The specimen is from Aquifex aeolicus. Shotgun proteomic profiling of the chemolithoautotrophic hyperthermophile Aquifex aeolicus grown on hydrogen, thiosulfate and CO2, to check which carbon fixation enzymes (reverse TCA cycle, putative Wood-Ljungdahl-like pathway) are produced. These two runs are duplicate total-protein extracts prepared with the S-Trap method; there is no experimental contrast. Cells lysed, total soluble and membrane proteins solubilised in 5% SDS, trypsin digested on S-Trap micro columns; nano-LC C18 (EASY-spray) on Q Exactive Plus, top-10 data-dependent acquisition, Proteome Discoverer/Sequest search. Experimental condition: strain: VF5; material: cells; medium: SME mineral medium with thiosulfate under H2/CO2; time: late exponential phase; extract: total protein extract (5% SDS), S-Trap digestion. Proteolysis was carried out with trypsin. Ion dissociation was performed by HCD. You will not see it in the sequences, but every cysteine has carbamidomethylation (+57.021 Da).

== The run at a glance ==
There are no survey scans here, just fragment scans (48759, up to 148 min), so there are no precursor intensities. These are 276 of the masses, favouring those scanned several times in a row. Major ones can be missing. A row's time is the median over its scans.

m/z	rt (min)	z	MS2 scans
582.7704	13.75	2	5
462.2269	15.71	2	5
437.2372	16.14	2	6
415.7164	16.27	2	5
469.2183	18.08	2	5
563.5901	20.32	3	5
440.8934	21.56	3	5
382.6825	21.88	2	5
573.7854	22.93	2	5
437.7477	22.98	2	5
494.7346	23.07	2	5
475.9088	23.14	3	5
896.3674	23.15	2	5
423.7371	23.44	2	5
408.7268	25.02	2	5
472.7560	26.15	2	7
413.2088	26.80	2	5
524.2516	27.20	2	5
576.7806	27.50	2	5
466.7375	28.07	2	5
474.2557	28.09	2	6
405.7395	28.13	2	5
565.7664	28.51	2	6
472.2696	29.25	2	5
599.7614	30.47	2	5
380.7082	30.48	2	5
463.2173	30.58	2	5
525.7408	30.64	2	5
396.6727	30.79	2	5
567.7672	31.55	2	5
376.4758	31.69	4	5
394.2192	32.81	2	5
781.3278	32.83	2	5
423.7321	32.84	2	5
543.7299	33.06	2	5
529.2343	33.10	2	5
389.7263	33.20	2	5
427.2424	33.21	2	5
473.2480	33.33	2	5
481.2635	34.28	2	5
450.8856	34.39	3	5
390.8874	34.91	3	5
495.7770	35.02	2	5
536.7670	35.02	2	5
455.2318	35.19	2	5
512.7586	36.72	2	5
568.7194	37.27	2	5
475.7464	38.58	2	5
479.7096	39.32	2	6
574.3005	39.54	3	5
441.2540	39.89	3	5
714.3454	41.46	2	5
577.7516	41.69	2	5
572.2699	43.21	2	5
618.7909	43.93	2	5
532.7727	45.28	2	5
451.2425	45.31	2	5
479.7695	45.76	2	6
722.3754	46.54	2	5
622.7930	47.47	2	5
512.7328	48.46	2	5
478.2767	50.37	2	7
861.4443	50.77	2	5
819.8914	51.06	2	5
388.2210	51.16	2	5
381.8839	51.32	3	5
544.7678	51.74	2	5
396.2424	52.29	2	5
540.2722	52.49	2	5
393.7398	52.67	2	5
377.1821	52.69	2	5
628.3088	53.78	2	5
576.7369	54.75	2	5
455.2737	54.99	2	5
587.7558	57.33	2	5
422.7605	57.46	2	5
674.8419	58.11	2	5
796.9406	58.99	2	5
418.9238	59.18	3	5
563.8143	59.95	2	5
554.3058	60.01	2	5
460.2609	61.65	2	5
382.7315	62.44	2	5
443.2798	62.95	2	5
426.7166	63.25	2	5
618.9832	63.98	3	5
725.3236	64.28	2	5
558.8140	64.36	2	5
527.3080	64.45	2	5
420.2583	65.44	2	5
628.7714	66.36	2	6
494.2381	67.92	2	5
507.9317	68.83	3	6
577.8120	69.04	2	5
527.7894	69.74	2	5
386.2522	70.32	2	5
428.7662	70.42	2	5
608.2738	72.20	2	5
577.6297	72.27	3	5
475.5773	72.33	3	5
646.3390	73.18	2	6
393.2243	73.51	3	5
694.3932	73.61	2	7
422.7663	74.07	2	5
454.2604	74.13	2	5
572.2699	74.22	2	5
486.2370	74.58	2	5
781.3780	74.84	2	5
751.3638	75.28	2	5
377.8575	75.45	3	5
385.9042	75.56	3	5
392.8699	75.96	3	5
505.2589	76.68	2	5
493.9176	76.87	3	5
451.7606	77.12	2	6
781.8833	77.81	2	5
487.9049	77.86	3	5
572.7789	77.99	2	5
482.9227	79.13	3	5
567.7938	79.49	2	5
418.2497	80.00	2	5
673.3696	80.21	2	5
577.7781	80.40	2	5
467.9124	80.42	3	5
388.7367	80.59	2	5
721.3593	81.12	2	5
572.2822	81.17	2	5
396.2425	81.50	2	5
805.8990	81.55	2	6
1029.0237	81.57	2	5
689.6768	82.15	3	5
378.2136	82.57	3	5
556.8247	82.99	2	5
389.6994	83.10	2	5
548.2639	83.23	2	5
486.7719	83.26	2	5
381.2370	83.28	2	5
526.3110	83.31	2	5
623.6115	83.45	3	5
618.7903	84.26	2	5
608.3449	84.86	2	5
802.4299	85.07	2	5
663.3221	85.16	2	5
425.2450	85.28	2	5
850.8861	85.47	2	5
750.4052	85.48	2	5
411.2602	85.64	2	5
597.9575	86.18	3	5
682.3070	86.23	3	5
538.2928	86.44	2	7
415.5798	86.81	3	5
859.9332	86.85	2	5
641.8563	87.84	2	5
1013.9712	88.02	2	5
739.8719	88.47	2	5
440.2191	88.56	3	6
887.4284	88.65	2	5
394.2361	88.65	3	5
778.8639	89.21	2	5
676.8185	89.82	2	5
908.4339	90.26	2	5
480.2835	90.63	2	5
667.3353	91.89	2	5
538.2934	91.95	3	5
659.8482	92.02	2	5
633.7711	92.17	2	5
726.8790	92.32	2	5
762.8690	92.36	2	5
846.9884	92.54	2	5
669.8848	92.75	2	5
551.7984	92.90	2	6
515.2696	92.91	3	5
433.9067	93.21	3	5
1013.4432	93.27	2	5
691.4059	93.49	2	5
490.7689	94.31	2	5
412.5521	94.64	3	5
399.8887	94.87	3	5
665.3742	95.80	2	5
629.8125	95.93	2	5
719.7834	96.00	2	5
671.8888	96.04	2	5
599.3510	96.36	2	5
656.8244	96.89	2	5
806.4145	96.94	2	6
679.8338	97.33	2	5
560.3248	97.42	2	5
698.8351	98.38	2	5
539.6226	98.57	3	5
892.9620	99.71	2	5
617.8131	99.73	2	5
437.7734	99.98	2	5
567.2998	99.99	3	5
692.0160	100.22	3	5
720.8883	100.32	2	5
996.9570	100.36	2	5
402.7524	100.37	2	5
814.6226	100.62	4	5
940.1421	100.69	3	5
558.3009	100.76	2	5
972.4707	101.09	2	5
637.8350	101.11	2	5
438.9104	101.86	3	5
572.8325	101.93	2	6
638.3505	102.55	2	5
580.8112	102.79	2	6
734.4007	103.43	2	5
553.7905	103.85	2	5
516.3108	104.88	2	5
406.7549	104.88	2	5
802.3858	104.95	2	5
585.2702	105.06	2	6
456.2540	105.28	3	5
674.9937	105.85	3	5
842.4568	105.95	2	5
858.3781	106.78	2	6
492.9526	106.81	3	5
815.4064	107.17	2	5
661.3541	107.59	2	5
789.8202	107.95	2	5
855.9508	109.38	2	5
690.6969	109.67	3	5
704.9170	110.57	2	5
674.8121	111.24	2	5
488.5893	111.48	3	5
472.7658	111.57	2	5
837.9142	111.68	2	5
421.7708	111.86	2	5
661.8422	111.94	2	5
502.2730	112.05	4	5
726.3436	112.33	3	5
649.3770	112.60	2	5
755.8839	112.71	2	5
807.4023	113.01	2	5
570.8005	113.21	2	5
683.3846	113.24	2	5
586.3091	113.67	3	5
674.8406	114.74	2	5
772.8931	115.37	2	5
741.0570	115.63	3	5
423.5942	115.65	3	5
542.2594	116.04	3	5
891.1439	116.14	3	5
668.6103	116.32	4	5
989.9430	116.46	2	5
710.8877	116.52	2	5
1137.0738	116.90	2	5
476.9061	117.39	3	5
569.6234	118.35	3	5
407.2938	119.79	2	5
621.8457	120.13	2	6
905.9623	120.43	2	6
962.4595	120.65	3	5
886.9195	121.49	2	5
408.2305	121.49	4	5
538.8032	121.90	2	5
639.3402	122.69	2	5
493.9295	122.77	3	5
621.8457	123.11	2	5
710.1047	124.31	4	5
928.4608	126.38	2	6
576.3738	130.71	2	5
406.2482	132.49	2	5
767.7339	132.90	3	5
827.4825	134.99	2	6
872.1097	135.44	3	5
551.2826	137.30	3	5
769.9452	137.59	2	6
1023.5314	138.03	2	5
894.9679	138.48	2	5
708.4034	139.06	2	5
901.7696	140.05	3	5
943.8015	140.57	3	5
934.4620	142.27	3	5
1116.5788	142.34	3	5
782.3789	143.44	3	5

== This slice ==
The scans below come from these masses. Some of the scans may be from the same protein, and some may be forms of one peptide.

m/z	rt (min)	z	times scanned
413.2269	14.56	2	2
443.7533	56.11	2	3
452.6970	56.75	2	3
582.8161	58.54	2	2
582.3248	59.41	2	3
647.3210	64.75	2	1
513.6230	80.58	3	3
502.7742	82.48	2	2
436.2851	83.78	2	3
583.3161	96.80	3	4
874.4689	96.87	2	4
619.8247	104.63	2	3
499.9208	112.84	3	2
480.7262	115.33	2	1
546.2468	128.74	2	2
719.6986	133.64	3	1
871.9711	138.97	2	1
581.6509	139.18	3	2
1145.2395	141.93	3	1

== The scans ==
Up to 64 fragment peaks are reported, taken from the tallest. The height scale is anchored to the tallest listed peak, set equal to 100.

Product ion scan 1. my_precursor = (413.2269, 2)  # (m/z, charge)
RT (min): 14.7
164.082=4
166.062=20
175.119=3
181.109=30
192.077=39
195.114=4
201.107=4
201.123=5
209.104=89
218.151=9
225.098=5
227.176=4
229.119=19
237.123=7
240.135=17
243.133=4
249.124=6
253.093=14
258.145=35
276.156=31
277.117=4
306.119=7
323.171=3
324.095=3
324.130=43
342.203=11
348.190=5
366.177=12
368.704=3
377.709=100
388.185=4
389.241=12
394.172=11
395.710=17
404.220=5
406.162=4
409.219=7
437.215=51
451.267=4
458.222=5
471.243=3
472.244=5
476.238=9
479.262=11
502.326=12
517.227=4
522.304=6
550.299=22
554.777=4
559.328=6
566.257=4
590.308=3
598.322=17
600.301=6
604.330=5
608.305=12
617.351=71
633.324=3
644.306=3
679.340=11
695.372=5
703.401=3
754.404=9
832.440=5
Assigned peaks:
  276.156 y2 +EK
  389.241 y3 +I
  502.326 y4 +L
  617.351 y5 +D
  754.404 y6 +H
  377.709 y6 2+
  209.104 b2 +AH
  324.130 b3 +D
  437.215 b4 +L
  550.299 b5 +I
  679.340 b6 +E
  258.145 y2-H2O
  368.704 y6-H2O 2+
  306.119 b3-H2O
  181.109 a2
  409.219 a4
  522.304 a5
  404.220 p-H2O 2+
  201.123 DL-CO internal
  225.098 HD-CO internal
  227.176 LI internal
  229.119 DL internal
  243.133 IE internal
  253.093 HD internal
  342.203 DLI internal
  366.177 HDL internal
  471.243 DLIE internal
  479.262 HDLI internal
Suggested sequence: AHDLIEK
Est. probability: 0.99
From: 3-isopropylmalate dehydrogenase (leuB, O66607)

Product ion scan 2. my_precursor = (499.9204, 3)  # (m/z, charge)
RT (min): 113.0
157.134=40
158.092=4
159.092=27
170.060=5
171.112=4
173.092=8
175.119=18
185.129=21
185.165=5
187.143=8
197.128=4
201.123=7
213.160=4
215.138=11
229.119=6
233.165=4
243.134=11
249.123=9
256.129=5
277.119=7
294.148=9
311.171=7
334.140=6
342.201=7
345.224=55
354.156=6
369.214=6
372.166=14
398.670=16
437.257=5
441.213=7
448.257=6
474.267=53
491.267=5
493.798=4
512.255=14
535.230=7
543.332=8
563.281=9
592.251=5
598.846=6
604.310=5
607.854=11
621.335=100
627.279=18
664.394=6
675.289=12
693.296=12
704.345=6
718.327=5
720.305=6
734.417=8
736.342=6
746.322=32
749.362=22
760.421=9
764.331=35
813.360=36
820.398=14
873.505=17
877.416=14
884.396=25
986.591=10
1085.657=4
Assigned peaks:
  175.119 y1 +R
  345.224 y3 +GI
  474.267 y4 +E
  621.335 y5 +F
  311.171 y5 2+
  734.417 y6 +I
  372.166 b3 +SFH
  535.230 b4 +Y
  592.251 b5 +G
  693.296 b6 +T
  764.331 b7 +A
  877.416 b8 +I
  158.092 y1-NH3
  604.310 y5-NH3
  354.156 b3-H2O
  675.289 b6-H2O
  746.322 b7-H2O
  736.342 a7
  157.134 AI-CO internal
  171.112 GI internal
  173.092 TA internal
  185.129 AI internal
  249.123 FE-CO internal
  277.119 FE internal
  334.140 FEG internal
Suggested sequence: SFHYGTAIFEGIR
Est. probability: 0.99
From: Probable branched-chain-amino-acid aminotransferase (ilvE, O67733)

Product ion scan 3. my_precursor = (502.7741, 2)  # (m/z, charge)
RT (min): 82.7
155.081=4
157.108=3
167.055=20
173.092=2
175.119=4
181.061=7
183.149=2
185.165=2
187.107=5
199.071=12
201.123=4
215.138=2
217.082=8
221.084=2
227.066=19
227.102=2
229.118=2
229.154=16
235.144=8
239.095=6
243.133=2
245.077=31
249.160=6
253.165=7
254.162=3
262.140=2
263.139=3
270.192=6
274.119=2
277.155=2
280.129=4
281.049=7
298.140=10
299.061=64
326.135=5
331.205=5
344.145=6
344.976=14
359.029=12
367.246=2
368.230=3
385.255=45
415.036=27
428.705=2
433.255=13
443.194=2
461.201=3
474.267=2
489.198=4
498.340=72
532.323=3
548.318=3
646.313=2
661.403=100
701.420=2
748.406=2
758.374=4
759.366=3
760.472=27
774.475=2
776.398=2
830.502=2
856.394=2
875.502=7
Assigned peaks:
  229.154 y2 +PI
  385.255 y3 +R
  498.340 y4 +I
  661.403 y5 +Y
  331.205 y5 2+
  760.472 y6 +V
  875.502 y7 +D
  245.077 b2 +ED
  344.145 b3 +V
  776.398 b6 +YIR
  367.246 y3-H2O
  368.230 y3-NH3
  227.066 b2-H2O
  326.135 b3-H2O
  489.198 b4-H2O
  759.366 b6-NH3
  217.082 a2
  235.144 VY-CO internal
  249.160 YI-CO internal
  254.162 RP internal
  263.139 VY internal
  270.192 IR internal
  277.155 YI internal
  433.255 YIR internal
  532.323 VYIR internal
Suggested sequence: EDVYIRPI
Est. probability: 0.99
From: Probable branched-chain-amino-acid aminotransferase (ilvE, O67733)

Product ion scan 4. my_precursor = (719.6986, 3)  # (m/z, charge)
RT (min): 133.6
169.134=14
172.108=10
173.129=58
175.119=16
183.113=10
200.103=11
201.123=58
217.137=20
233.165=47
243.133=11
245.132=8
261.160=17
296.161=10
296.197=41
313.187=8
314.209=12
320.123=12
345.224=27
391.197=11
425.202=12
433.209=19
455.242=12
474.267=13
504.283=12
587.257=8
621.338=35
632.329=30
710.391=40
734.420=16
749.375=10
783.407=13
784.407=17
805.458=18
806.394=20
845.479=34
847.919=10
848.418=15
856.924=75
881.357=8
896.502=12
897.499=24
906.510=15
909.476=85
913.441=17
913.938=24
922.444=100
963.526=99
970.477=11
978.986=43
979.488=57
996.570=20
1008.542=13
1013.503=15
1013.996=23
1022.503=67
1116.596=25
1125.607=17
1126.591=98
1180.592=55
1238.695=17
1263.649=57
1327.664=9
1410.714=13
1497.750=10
Against scan 2, the neutral mass is about 659.33 Da heavier. Shared peaks include scan 2's y1, y3, y4, y5 and y6.
Assigned peaks:
  175.119 y1 +R
  345.224 y3 +GI
  474.267 y4 +E
  621.338 y5 +F
  734.420 y6 +I
  805.458 y7 +A
  906.510 y8 +T
  963.526 y9 +G
  1126.591 y10 +Y
  1263.649 y11 +H
  632.329 y11 2+
  1410.714 y12 +F
  1497.750 y13 +S
  749.375 y13 2+
  806.394 y14 2+ +N
  856.924 y15 2+ +T
  922.444 y16 2+ +M
  978.986 y17 2+ +I
  1022.503 y18 2+ +S
  201.123 b2 +IS
  314.209 b3 +I
  847.919 y15-H2O 2+
  848.418 y15-NH3 2+
  913.441 y16-H2O 2+
  913.938 y16-NH3 2+
  970.477 y17-NH3 2+
  1013.996 y18-NH3 2+
  183.113 b2-H2O
  296.197 b3-H2O
  173.129 a2
  217.137 IM-CO internal
  233.165 IF-CO internal
  245.132 IM internal
  261.160 IF internal
  433.209 SIMT internal
  979.488 y17 2+ isotope
Suggested sequence: ISIMTNSFHYGTAIFEGIR
Est. probability: 0.99
From: Probable branched-chain-amino-acid aminotransferase (ilvE, O67733)

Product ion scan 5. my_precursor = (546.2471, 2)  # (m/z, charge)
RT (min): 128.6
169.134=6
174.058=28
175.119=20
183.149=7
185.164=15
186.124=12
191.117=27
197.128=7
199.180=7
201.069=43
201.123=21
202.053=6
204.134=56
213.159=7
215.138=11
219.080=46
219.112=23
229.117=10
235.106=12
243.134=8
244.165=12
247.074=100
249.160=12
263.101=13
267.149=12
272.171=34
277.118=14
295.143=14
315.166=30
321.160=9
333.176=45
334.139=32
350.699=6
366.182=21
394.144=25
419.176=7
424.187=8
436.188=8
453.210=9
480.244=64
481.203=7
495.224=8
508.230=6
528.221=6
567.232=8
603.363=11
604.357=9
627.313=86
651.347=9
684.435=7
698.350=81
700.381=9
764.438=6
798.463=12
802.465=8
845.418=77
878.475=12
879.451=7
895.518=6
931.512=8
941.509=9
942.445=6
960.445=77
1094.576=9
Assigned peaks:
  204.134 y2 +GK
  333.176 y3 +E
  480.244 y4 +F
  627.313 y5 +F
  698.350 y6 +A
  845.418 y7 +F
  960.445 y8 +D
  247.074 b2 +MD
  394.144 b3 +F
  186.124 y2-H2O
  315.166 y3-H2O
  219.080 a2
  191.117 FA-CO internal
  219.112 FA internal
  235.106 DF-CO internal
  263.101 DF internal
  267.149 FF-CO internal
  277.118 FE internal
  295.143 FF internal
  334.139 DFA internal
  366.182 FAF internal
  424.187 FFE internal
  495.224 AFFE internal
Suggested sequence: MDFAFFEGK
Est. probability: 0.99
From: Probable branched-chain-amino-acid aminotransferase (ilvE, O67733)

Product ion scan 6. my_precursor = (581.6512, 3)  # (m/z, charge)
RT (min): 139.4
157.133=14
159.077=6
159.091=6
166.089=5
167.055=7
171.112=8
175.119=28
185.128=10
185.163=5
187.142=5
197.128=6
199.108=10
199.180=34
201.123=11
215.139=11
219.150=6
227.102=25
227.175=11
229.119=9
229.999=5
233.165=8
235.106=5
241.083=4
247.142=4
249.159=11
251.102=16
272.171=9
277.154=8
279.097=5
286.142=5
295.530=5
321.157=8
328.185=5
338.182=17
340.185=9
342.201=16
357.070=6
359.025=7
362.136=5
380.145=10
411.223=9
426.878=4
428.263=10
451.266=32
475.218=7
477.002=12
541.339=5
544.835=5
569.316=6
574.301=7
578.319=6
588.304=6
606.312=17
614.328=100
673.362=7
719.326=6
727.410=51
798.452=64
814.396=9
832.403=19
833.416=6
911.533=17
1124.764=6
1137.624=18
Assigned peaks:
  175.119 y1 +R
  338.182 y2 +Y
  451.266 y3 +L
  614.328 y4 +Y
  727.410 y5 +I
  798.452 y6 +A
  911.533 y7 +I
  1137.624 y9 +PE
  569.316 y9 2+
  227.175 b2 +LI
  342.201 b3 +D
  606.312 b5 +YT
  832.403 b7 +PE
  321.157 y2-NH3
  588.304 b5-H2O
  814.396 b7-H2O
  199.180 a2
  578.319 a5
  157.133 IA-CO internal
  171.112 TP-CO internal
  185.128 IA internal
  199.108 TP internal
  201.123 ID-CO internal
  227.102 PE internal
  229.119 ID internal
  249.159 IY-CO internal
  251.102 DY-CO internal
  277.154 IY internal
  279.097 DY internal
  340.185 PEI internal
  362.136 DYT-H2O internal
  380.145 DYT internal
  411.223 PEIA internal
Suggested sequence: LIDYTPEIAIYLYR
Est. probability: 0.99
From: Probable branched-chain-amino-acid aminotransferase (ilvE, O67733)

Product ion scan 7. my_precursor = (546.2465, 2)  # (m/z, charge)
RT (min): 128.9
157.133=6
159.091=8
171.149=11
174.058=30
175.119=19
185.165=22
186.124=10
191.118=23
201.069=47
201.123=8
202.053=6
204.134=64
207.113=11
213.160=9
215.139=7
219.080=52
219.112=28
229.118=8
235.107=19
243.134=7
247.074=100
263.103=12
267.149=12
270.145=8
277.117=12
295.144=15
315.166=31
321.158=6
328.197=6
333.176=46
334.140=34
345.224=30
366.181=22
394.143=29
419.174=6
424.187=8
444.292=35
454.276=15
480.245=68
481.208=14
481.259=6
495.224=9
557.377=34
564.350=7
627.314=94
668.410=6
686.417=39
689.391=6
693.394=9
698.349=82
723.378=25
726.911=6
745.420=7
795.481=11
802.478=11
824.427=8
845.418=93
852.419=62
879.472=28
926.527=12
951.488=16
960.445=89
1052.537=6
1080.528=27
Same precursor as scan 5 and at about the same time. The peaks in common include scan 5's b3, y2, y3, y4, y5, y6, y7 and y8.
Assigned peaks:
  204.134 y2 +GK
  333.176 y3 +E
  480.245 y4 +F
  627.314 y5 +F
  698.349 y6 +A
  845.418 y7 +F
  960.445 y8 +D
  247.074 b2 +MD
  394.143 b3 +F
  186.124 y2-H2O
  315.166 y3-H2O
  219.080 a2
  191.118 FA-CO internal
  219.112 FA internal
  235.107 DF-CO internal
  263.103 DF internal
  267.149 FF-CO internal
  277.117 FE internal
  295.144 FF internal
  334.140 DFA internal
  366.181 FAF internal
  424.187 FFE internal
  481.208 DFAF internal
  495.224 AFFE internal
Suggested sequence: MDFAFFEGK
Est. probability: 0.99
From: Probable branched-chain-amino-acid aminotransferase (ilvE, O67733)

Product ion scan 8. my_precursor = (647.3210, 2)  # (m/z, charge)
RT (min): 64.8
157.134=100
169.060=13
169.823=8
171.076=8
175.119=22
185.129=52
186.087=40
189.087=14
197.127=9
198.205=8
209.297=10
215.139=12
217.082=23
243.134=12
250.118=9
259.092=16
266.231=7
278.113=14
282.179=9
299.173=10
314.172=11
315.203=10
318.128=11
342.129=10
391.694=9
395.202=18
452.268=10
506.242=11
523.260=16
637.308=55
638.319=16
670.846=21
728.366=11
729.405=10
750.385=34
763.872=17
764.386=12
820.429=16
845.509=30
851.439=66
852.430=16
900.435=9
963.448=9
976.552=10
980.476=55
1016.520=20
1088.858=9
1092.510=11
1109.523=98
Assigned peaks:
  175.119 y1 +R
  395.202 y3 +GY
  523.260 y4 +Q
  637.308 y5 +N
  750.385 y6 +L
  851.439 y7 +T
  980.476 y8 +E
  1109.523 y9 +E
  185.129 b2 +AI
  314.172 b3 +E
  506.242 y4-NH3
  963.448 y8-NH3
  1092.510 y9-NH3
  157.134 a2
  638.319 p-H2O 2+
  186.087 QG internal
  197.127 TL-H2O internal
  215.139 TL internal
  243.134 IE internal
  259.092 EE internal
Suggested sequence: AIEETLNQGYR
Est. probability: 0.90
From: 3-isopropylmalate dehydrogenase (leuB, O66607)

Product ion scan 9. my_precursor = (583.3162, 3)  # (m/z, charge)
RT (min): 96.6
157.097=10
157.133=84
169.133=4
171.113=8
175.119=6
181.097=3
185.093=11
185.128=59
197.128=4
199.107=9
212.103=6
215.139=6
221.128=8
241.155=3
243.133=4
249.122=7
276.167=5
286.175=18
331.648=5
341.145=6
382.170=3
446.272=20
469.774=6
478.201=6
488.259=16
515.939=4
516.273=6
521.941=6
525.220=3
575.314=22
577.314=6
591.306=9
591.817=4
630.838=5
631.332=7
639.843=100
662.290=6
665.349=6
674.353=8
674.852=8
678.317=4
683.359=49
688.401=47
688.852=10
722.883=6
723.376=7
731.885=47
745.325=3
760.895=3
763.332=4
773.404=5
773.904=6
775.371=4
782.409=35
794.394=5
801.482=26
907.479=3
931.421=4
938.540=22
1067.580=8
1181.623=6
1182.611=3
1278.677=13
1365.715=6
Assigned peaks:
  175.119 y1 +R
  276.167 y2 +T
  446.272 y4 +GI
  575.314 y5 +E
  688.401 y6 +L
  801.482 y7 +I
  938.540 y8 +H
  469.774 y8 2+
  1067.580 y9 +E
  1181.623 y10 +N
  1278.677 y11 +P
  639.843 y11 2+
  1365.715 y12 +S
  683.359 y12 2+
  731.885 y13 2+ +P
  488.259 y13 3+
  782.409 y14 2+ +T
  521.941 y14 3+
  185.128 b2 +AI
  286.175 b3 +T
  630.838 y11-H2O 2+
  631.332 y11-NH3 2+
  674.353 y12-H2O 2+
  674.852 y12-NH3 2+
  722.883 y13-H2O 2+
  723.376 y13-NH3 2+
  773.404 y14-H2O 2+
  157.133 a2
  577.314 p-H2O 3+
  157.097 PS-CO internal
  171.113 GI internal
  181.097 TP-H2O internal
  185.093 PS internal
  197.128 IT-H2O internal
  199.107 TP internal
  212.103 PN internal
  215.139 IT internal
  243.133 LE internal
  341.145 PNE internal
  478.201 PNEH internal
  662.290 PSPNEH internal
  773.904 y14-H2O 2+ isotope
Suggested sequence: AITPSPNEHILEGITR
Est. probability: 0.99
From: Probable branched-chain-amino-acid aminotransferase (ilvE, O67733)

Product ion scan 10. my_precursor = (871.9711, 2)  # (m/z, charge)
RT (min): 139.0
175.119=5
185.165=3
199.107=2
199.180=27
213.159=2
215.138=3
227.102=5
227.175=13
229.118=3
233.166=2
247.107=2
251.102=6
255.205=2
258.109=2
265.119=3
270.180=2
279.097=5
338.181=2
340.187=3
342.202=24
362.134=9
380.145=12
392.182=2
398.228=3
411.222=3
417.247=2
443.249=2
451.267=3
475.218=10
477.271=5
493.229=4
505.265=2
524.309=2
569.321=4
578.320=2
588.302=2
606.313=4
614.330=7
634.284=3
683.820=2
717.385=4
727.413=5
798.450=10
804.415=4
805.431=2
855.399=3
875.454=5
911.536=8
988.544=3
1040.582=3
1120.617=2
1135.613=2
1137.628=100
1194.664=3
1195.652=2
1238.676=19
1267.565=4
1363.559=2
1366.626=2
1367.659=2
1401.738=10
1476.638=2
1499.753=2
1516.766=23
The same neutral mass as scan 6, in a different charge state and at about the same time. Recurring here: scan 6's y2, y3, y4, y5, y6, y7, y9 and y9 2+.
Assigned peaks:
  175.119 y1 +R
  338.181 y2 +Y
  451.267 y3 +L
  614.330 y4 +Y
  727.413 y5 +I
  798.450 y6 +A
  911.536 y7 +I
  1040.582 y8 +E
  1137.628 y9 +P
  569.321 y9 2+
  1238.676 y10 +T
  1401.738 y11 +Y
  1516.766 y12 +D
  227.175 b2 +LI
  342.202 b3 +D
  505.265 b4 +Y
  606.313 b5 +T
  1499.753 y12-NH3
  588.302 b5-H2O
  199.180 a2
  477.271 a4
  578.320 a5
  199.107 TP internal
  227.102 PE internal
  229.118 ID internal
  247.107 YT-H2O internal
  251.102 DY-CO internal
  265.119 YT internal
  279.097 DY internal
  340.187 PEI internal
  362.134 DYT-H2O internal
  380.145 DYT internal
  392.182 IDY internal
  411.222 PEIA internal
  493.229 IDYT internal
  524.309 PEIAI internal
Suggested sequence: LIDYTPEIAIYLYR
Est. probability: 0.99
From: Probable branched-chain-amino-acid aminotransferase (ilvE, O67733)
Probably mixed in: GLVEHFGDPEGEVLFIASGTAAAQAK [z=3] - b3 270.180, y4 417.247, y8 717.385, y9 804.415, b8 855.399, y10 875.454, y11 988.544, y12 1135.613, b12 1267.565, b13 1366.626

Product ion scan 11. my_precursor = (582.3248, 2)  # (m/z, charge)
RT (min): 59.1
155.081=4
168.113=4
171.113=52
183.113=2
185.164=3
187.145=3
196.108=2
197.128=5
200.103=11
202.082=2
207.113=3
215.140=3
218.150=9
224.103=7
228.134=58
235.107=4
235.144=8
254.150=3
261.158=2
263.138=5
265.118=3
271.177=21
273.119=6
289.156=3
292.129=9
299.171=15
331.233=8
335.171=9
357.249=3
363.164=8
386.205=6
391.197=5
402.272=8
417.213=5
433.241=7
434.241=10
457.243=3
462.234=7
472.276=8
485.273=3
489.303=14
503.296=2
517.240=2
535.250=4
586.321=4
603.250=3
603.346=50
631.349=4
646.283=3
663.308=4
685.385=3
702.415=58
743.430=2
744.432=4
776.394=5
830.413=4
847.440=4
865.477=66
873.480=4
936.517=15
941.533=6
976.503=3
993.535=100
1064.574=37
Assigned peaks:
  218.150 y2 +AK
  331.233 y3 +L
  402.272 y4 +A
  489.303 y5 +S
  603.346 y6 +N
  702.415 y7 +V
  865.477 y8 +Y
  433.241 y8 2+
  936.517 y9 +A
  993.535 y10 +G
  1064.574 y11 +A
  171.113 b2 +VA
  228.134 b3 +G
  299.171 b4 +A
  462.234 b5 +Y
  472.276 y5-NH3
  586.321 y6-NH3
  685.385 y7-NH3
  976.503 y10-NH3
  271.177 a4
  434.241 a5
  200.103 AGA internal
  202.082 NS internal
  207.113 AY-CO internal
  235.107 AY internal
  235.144 YV-CO internal
  263.138 YV internal
  273.119 NSA internal
  292.129 GAY internal
  363.164 AGAY internal
  386.205 NSAL internal
  391.197 GAYV internal
Suggested sequence: VAGAYVNSALAK
Est. probability: 0.99
From: Probable branched-chain-amino-acid aminotransferase (ilvE, O67733)

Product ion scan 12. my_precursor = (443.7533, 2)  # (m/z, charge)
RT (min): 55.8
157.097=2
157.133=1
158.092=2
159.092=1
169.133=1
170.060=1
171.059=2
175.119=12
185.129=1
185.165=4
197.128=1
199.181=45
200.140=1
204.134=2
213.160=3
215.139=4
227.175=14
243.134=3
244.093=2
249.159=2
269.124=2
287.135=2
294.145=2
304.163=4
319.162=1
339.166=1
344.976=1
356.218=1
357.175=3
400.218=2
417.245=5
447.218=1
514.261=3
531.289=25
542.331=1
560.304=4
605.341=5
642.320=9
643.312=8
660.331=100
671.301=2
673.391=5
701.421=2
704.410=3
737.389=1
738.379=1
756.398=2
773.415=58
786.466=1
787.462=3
Assigned peaks:
  175.119 y1 +R
  304.163 y2 +E
  417.245 y3 +L
  531.289 y4 +N
  660.331 y5 +E
  773.415 y6 +L
  227.175 b2 +IL
  356.218 b3 +E
  158.092 y1-NH3
  287.135 y2-NH3
  400.218 y3-NH3
  514.261 y4-NH3
  642.320 y5-H2O
  199.181 a2
  215.139 LE-CO internal
  243.134 LE internal
  244.093 EN internal
  339.166 LEN-H2O internal
  357.175 LEN internal
Suggested sequence: ILENLER
Est. probability: 0.99
From: 3-isopropylmalate dehydrogenase (leuB, O66607)

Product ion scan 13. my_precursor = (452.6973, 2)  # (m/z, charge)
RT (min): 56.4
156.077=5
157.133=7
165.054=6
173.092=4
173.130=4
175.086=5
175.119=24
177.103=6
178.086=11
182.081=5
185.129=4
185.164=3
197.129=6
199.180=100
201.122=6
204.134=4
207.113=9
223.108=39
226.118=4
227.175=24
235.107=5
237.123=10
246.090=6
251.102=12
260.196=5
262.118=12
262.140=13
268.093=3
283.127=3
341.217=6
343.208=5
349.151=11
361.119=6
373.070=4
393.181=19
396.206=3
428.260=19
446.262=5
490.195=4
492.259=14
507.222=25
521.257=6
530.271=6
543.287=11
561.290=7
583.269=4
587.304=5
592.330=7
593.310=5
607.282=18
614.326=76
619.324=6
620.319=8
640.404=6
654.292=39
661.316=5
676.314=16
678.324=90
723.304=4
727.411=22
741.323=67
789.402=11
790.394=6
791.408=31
Assigned peaks:
  262.140 y2 +DK
  393.181 y3 +M
  507.222 y4 +N
  654.292 y5 +F
  741.323 y6 +S
  251.102 b2 +YS
  490.195 y4-NH3
  223.108 a2
  349.151 SFN internal
  361.119 NMD internal
Suggested sequence: YSFNMDK
Est. probability: 0.99
From: 3-isopropylmalate dehydrogenase (leuB, O66607)

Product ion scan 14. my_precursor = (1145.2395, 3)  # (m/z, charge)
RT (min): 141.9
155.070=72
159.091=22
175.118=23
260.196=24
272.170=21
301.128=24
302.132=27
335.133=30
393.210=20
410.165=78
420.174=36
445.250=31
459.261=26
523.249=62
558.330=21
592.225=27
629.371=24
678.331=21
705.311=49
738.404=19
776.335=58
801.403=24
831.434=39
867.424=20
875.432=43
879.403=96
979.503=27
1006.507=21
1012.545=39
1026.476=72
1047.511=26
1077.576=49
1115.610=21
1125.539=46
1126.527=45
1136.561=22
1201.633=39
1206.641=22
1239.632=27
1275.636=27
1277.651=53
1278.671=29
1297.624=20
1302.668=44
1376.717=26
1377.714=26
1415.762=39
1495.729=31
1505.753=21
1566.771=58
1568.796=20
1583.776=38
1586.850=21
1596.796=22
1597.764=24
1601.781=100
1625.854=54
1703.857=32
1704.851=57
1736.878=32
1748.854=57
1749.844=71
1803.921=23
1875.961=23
Assigned peaks:
  260.196 y2 +IK
  1077.576 y10
  1206.641 y11 +E
  1277.651 y12 +A
  1376.717 y13 +V
  1596.796 y15 +GY
  1601.781 y30 2+
  302.132 b3 +TEA
  1377.714 y13 isotope
Suggested sequence: TEALMSGYDEAILLNSQGYVAEGSGENIFIIK with an M+1 precursor
Est. probability: 0.85
Also possible: another sequence or form 0.15
From: Probable branched-chain-amino-acid aminotransferase (ilvE, O67733)

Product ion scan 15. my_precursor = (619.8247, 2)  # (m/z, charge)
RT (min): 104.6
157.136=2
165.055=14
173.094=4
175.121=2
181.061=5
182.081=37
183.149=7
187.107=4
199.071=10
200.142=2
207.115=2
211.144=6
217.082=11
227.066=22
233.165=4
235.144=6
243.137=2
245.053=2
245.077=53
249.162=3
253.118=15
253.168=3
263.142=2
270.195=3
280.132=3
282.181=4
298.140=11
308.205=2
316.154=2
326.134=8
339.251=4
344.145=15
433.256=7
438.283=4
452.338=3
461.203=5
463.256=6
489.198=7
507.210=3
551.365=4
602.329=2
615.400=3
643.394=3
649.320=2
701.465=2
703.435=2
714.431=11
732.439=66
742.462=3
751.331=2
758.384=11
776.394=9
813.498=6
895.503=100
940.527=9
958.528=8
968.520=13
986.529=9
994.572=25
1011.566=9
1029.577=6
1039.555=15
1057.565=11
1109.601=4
Relative to scan 3, this peptide measures about 234.10 Da heavier. Recurring here: scan 3's b2, b3 and b6. Moved by the same mass: that scan's y2 to 463.256 (y4 here), y4 to 732.439 (y6 here), y5 to 895.503 (y7 here), y6 to 994.572 (y8 here), y7 to 1109.601 (y9 here).
Assigned peaks:
  182.081 y1 +Y
  253.118 y2 +A
  463.256 y4 +PI
  732.439 y6 +IR
  895.503 y7 +Y
  994.572 y8 +V
  1109.601 y9 +D
  245.077 b2 +ED
  344.145 b3 +V
  507.210 b4 +Y
  776.394 b6 +IR
  986.529 b8 +PI
  1057.565 b9 +A
  602.329 y5-NH3
  227.066 b2-H2O
  326.134 b3-H2O
  489.198 b4-H2O
  758.384 b6-H2O
  968.520 b8-H2O
  1039.555 b9-H2O
  217.082 a2
  316.154 a3
  1029.577 a9
  183.149 PI-CO internal
  211.144 PI internal
  270.195 IR internal
  282.181 PIA internal
  433.256 YIR internal
  438.283 RPIA internal
Suggested sequence: EDVYIRPIAY
Est. probability: 0.99
From: Probable branched-chain-amino-acid aminotransferase (ilvE, O67733)

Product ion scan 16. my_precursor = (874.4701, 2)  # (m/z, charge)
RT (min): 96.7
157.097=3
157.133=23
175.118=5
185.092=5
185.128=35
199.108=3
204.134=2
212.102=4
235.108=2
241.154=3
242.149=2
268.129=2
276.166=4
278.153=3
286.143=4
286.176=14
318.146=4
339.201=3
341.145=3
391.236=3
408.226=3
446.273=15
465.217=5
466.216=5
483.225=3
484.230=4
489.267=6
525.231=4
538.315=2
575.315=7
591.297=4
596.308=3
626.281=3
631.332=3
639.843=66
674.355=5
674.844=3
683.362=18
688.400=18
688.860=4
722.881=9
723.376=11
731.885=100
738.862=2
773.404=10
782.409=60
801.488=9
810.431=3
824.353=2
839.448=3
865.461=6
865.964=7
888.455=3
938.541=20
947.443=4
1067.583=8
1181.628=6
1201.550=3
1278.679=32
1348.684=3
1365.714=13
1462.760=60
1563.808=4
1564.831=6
Same neutral mass as scan 9, in a different charge state and at about the same time. The peaks in common include that scan's y9, y10, y11, y11 2+, y12, y12 2+, y13 2+ and y14 2+.
Assigned peaks:
  175.118 y1 +R
  276.166 y2 +T
  446.273 y4 +GI
  575.315 y5 +E
  688.400 y6 +L
  801.488 y7 +I
  938.541 y8 +H
  1067.583 y9 +E
  1181.628 y10 +N
  1278.679 y11 +P
  639.843 y11 2+
  1365.714 y12 +S
  683.362 y12 2+
  1462.760 y13 +P
  731.885 y13 2+
  1563.808 y14 +T
  782.409 y14 2+
  185.128 b2 +AI
  286.176 b3 +T
  631.332 y11-NH3 2+
  1348.684 y12-NH3
  674.355 y12-H2O 2+
  674.844 y12-NH3 2+
  722.881 y13-H2O 2+
  723.376 y13-NH3 2+
  773.404 y14-H2O 2+
  157.133 a2
  865.461 p-H2O 2+
  865.964 p-NH3 2+
  157.097 PS-CO internal
  185.092 PS internal
  199.108 TP internal
  212.102 PN internal
  341.145 PNE internal
  525.231 PSPNE internal
Suggested sequence: AITPSPNEHILEGITR
Est. probability: 0.99
From: Probable branched-chain-amino-acid aminotransferase (ilvE, O67733)

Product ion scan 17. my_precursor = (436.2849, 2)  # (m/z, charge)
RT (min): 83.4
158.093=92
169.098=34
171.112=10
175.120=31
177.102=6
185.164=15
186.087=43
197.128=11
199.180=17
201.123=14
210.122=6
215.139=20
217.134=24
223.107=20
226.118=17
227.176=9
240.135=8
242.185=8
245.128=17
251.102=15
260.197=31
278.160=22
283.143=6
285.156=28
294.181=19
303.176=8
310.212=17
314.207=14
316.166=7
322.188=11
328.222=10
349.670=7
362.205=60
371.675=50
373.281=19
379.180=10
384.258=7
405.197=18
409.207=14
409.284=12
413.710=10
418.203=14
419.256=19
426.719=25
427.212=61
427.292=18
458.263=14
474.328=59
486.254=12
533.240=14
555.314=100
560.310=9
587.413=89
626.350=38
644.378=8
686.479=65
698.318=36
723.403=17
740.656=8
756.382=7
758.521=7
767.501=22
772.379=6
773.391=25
Assigned peaks:
  260.197 y2 +LK
  373.281 y3 +L
  474.328 y4 +T
  587.413 y5 +I
  686.479 y6 +V
  186.087 b2 +NA
  285.156 b3 +V
  242.185 y2-H2O
  158.093 a2
  310.212 ITL-H2O internal
  314.207 VIT internal
  328.222 ITL internal
  427.292 VITL internal
Suggested sequence: NAVITLLK
Est. probability: 0.99
From: Probable branched-chain-amino-acid aminotransferase (ilvE, O67733)

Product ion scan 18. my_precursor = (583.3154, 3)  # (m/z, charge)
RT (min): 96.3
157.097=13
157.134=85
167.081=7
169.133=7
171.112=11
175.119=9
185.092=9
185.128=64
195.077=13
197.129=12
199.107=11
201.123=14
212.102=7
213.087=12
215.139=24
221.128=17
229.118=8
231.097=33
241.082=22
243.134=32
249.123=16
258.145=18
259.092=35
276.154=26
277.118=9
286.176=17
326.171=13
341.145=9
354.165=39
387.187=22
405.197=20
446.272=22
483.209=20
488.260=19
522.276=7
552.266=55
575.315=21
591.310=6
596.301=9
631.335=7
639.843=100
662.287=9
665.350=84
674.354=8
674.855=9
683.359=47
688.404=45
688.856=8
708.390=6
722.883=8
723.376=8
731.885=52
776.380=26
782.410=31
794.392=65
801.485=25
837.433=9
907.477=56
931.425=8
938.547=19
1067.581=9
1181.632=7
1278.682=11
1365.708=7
Same neutral mass as scan 16, in a different charge state and at about the same time. The peaks in common include scan 16's y9, y10, y11, y11 2+, y12, y12 2+, y13 2+ and y14 2+.
Assigned peaks:
  175.119 y1 +R
  446.272 y4 +GIT
  575.315 y5 +E
  688.404 y6 +L
  801.485 y7 +I
  938.547 y8 +H
  1067.581 y9 +E
  1181.632 y10 +N
  1278.682 y11 +P
  639.843 y11 2+
  1365.708 y12 +S
  683.359 y12 2+
  731.885 y13 2+ +P
  488.260 y13 3+
  782.410 y14 2+ +T
  185.128 b2 +AI
  286.176 b3 +T
  631.335 y11-NH3 2+
  674.354 y12-H2O 2+
  722.883 y13-H2O 2+
  723.376 y13-NH3 2+
  157.134 a2
  157.097 PS-CO internal
  167.081 PS-H2O internal
  171.112 GI internal
  185.092 PS internal
  197.129 IT-H2O internal
  199.107 TP internal
  212.102 PN internal
  215.139 IT internal
  243.134 LE internal
  341.145 PNE internal
  662.287 PSPNEH internal
  674.855 y12-H2O 2+ isotope
Suggested sequence: AITPSPNEHILEGITR
Est. probability: 0.99
From: Probable branched-chain-amino-acid aminotransferase (ilvE, O67733)
Probably mixed in: EELELFEEK [z=2] - b2 259.092, y2 276.154, y3 405.197, y4 552.266, y5 665.350, y6 794.392, y7 907.477

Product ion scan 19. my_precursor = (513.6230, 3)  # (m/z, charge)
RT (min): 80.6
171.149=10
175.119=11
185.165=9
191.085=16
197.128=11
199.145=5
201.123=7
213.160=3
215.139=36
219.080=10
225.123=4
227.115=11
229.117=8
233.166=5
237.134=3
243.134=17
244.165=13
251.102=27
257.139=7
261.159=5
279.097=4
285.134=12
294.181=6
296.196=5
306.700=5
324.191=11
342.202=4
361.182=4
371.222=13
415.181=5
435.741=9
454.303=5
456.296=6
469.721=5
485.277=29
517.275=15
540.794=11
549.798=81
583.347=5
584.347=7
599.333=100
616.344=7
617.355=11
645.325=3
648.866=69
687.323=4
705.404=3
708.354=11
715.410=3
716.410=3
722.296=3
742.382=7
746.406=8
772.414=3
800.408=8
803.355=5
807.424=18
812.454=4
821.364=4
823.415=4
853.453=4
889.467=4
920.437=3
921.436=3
Assigned peaks:
  175.119 y1 +R
  456.296 y4 +PIA
  306.700 y5 2+ +R
  371.222 y6 2+ +E
  435.741 y7 2+ +E
  485.277 y8 2+ +V
  549.798 y9 2+ +E
  599.333 y10 2+ +V
  648.866 y11 2+ +V
  705.404 y12 2+ +L
  243.134 b2 +EL
  342.202 b3 +V
  853.453 y7-NH3
  540.794 y9-H2O 2+
  225.123 b2-H2O
  324.191 b3-H2O
  215.139 a2
  171.149 VV-CO internal
  185.165 LV-CO internal
  199.145 VV internal
  201.123 VE-CO internal
  213.160 LV internal
  229.117 VE internal
Suggested sequence: ELVVEVEERPIAR
Est. probability: 0.99
From: Probable branched-chain-amino-acid aminotransferase (ilvE, O67733)

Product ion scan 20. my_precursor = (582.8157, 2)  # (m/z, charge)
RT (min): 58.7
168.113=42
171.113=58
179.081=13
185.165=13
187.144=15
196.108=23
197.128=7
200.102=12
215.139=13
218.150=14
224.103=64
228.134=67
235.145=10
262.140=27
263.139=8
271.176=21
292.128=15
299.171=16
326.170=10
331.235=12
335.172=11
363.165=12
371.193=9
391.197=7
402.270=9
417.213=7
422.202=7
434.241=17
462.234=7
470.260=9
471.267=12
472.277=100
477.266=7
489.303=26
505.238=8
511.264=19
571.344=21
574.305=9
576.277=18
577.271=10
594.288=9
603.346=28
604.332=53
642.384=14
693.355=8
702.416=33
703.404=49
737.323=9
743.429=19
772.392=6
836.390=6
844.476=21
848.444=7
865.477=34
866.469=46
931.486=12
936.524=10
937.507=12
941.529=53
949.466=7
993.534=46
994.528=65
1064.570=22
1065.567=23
Against scan 11, this peptide measures about 0.98 Da heavier. The peaks in common include that scan's b2, b3, b4, b5, y2, y3, y4 and y5. Moved by the same mass: that scan's y6 to 604.332, y7 to 703.404, y8 to 866.469, y9 to 937.507, y10 to 994.528.
Assigned peaks:
  218.150 y2 +AK
  331.235 y3 +L
  402.270 y4 +A
  489.303 y5 +S
  604.332 y6 +N[+0.9840]
  703.404 y7 +V
  866.469 y8 +Y
  937.507 y9 +A
  994.528 y10 +G
  1065.567 y11 +A
  171.113 b2 +VA
  228.134 b3 +G
  299.171 b4 +A
  462.234 b5 +Y
  472.277 y5-NH3
  848.444 y8-H2O
  271.176 a4
  434.241 a5
  574.305 p-NH3 2+
  200.102 AGA internal
  235.145 YV-CO internal
  263.139 YV internal
  292.128 GAY internal
  363.165 AGAY internal
  391.197 GAYV internal
Suggested sequence: VAGAYVN[+0.9840]SALAK
Est. probability: 0.98
From: Probable branched-chain-amino-acid aminotransferase (ilvE, O67733)

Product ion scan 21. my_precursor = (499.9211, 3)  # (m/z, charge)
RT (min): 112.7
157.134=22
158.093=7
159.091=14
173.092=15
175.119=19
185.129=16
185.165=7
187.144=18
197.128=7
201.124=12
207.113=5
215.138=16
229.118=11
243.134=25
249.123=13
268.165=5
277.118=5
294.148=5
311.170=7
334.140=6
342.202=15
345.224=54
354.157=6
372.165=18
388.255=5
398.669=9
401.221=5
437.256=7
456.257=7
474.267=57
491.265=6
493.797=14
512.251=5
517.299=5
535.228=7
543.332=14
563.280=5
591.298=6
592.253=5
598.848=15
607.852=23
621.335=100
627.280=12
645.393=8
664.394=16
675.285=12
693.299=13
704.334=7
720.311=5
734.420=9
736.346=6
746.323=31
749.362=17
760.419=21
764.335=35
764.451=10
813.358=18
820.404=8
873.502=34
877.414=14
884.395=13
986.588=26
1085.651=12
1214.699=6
The same precursor as scan 2 and at about the same time. Recurring here: scan 2's b7, b8, y1, y3, y4, y5, y5 2+ and y6.
Assigned peaks:
  175.119 y1 +R
  345.224 y3 +GI
  474.267 y4 +E
  621.335 y5 +F
  311.170 y5 2+
  734.420 y6 +I
  372.165 b3 +SFH
  535.228 b4 +Y
  592.253 b5 +G
  693.299 b6 +T
  764.335 b7 +A
  877.414 b8 +I
  158.093 y1-NH3
  456.257 y4-H2O
  354.157 b3-H2O
  675.285 b6-H2O
  746.323 b7-H2O
  207.113 a2
  736.346 a7
  157.134 AI-CO internal
  173.092 TA internal
  185.129 AI internal
  249.123 FE-CO internal
  277.118 FE internal
  334.140 FEG internal
Suggested sequence: SFHYGTAIFEGIR
Est. probability: 0.99
From: Probable branched-chain-amino-acid aminotransferase (ilvE, O67733)

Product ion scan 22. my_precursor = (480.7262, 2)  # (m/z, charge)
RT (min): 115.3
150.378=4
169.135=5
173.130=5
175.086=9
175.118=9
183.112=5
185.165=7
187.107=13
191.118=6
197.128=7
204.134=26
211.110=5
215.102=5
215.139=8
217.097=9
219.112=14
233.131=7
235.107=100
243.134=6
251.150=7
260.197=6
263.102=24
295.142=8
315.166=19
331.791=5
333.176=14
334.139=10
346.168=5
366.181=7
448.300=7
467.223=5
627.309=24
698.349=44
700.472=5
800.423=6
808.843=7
Relative to scan 7, the neutral mass is about 131.04 Da lighter. Recurring here: scan 7's y2, y3, y5 and y6. Shifted by that mass: that scan's b3 to 263.102 (b2 here).
Assigned peaks:
  204.134 y2 +GK
  333.176 y3 +E
  627.309 y5 +FF
  698.349 y6 +A
  263.102 b2 +DF
  334.139 b3 +A
  187.107 y2-NH3
  315.166 y3-H2O
  235.107 a2
  191.118 FA-CO internal
  219.112 FA internal
  295.142 FF internal
  366.181 FAF internal
Suggested sequence: DFAFFEGK
Est. probability: 0.95
From: Probable branched-chain-amino-acid aminotransferase (ilvE, O67733)

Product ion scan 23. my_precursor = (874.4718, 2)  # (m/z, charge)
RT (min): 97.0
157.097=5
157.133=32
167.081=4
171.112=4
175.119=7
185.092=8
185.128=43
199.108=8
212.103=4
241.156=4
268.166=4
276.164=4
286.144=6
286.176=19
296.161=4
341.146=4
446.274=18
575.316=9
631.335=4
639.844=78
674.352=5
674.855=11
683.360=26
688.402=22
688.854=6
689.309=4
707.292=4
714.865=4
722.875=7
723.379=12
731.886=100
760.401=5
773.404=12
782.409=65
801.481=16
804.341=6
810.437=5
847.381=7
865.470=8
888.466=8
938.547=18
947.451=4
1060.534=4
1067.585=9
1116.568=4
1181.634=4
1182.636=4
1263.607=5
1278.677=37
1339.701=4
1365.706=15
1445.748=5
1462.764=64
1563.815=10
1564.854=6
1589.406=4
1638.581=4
Same neutral mass as scan 9, at another charge and at about the same time. Shared peaks include scan 9's y9, y10, y11, y11 2+, y12, y12 2+, y13 2+ and y14 2+.
Assigned peaks:
  175.119 y1 +R
  276.164 y2 +T
  446.274 y4 +GI
  575.316 y5 +E
  688.402 y6 +L
  801.481 y7 +I
  938.547 y8 +H
  1067.585 y9 +E
  1181.634 y10 +N
  1278.677 y11 +P
  639.844 y11 2+
  1365.706 y12 +S
  683.360 y12 2+
  1462.764 y13 +P
  731.886 y13 2+
  1563.815 y14 +T
  782.409 y14 2+
  185.128 b2 +AI
  286.176 b3 +T
  947.451 b9
  1060.534 b10 +I
  631.335 y11-NH3 2+
  674.352 y12-H2O 2+
  674.855 y12-NH3 2+
  1445.748 y13-NH3
  722.875 y13-H2O 2+
  723.379 y13-NH3 2+
  773.404 y14-H2O 2+
  268.166 b3-H2O
  157.133 a2
  865.470 p-H2O 2+
  157.097 PS-CO internal
  167.081 PS-H2O internal
  171.112 GI internal
  185.092 PS internal
  199.108 TP internal
  212.103 PN internal
  341.146 PNE internal
  1182.636 y10 isotope
Suggested sequence: AITPSPNEHILEGITR
Est. probability: 0.99
From: Probable branched-chain-amino-acid aminotransferase (ilvE, O67733)

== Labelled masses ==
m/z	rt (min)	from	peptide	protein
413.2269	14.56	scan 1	AHDLIEK	leuB
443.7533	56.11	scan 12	ILENLER	leuB
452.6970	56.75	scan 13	YSFNMDK	leuB
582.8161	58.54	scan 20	VAGAYVN[+0.9840]SALAK	ilvE
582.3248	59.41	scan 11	VAGAYVNSALAK	ilvE
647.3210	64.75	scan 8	AIEETLNQGYR	leuB
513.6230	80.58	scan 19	ELVVEVEERPIAR	ilvE
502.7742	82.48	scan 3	EDVYIRPI	ilvE
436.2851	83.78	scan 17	NAVITLLK	ilvE
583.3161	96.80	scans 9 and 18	AITPSPNEHILEGITR	ilvE
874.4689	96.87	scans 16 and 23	AITPSPNEHILEGITR	ilvE
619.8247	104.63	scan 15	EDVYIRPIAY	ilvE
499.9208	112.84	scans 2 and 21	SFHYGTAIFEGIR	ilvE
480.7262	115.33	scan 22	DFAFFEGK	ilvE
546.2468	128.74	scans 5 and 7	MDFAFFEGK	ilvE
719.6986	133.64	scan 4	ISIMTNSFHYGTAIFEGIR	ilvE
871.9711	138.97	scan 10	LIDYTPEIAIYLYR	ilvE
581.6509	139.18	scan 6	LIDYTPEIAIYLYR	ilvE
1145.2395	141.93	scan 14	TEALMSGYDEAILLNSQGYVAEGSGENIFIIK with an M+1 precursor	ilvE

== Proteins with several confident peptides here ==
- Scans 1, 8, 12 and 13: 4 peptides of 3-isopropylmalate dehydrogenase (leuB, O66607). These scans cover residues 307-331 and 352-358 of its 364 residues.
- Scans 2, 3, 4, 5, 6, 7, 9, 10, 11, 14, 15, 16, 17, 18, 19, 20, 21, 22 and 23: 12 peptides of Probable branched-chain-amino-acid aminotransferase (ilvE, O67733). These scans cover residues 7-15, 24-42, 97-106, 116-129, 161-204, 208-231 and 233-245 of its 311 residues.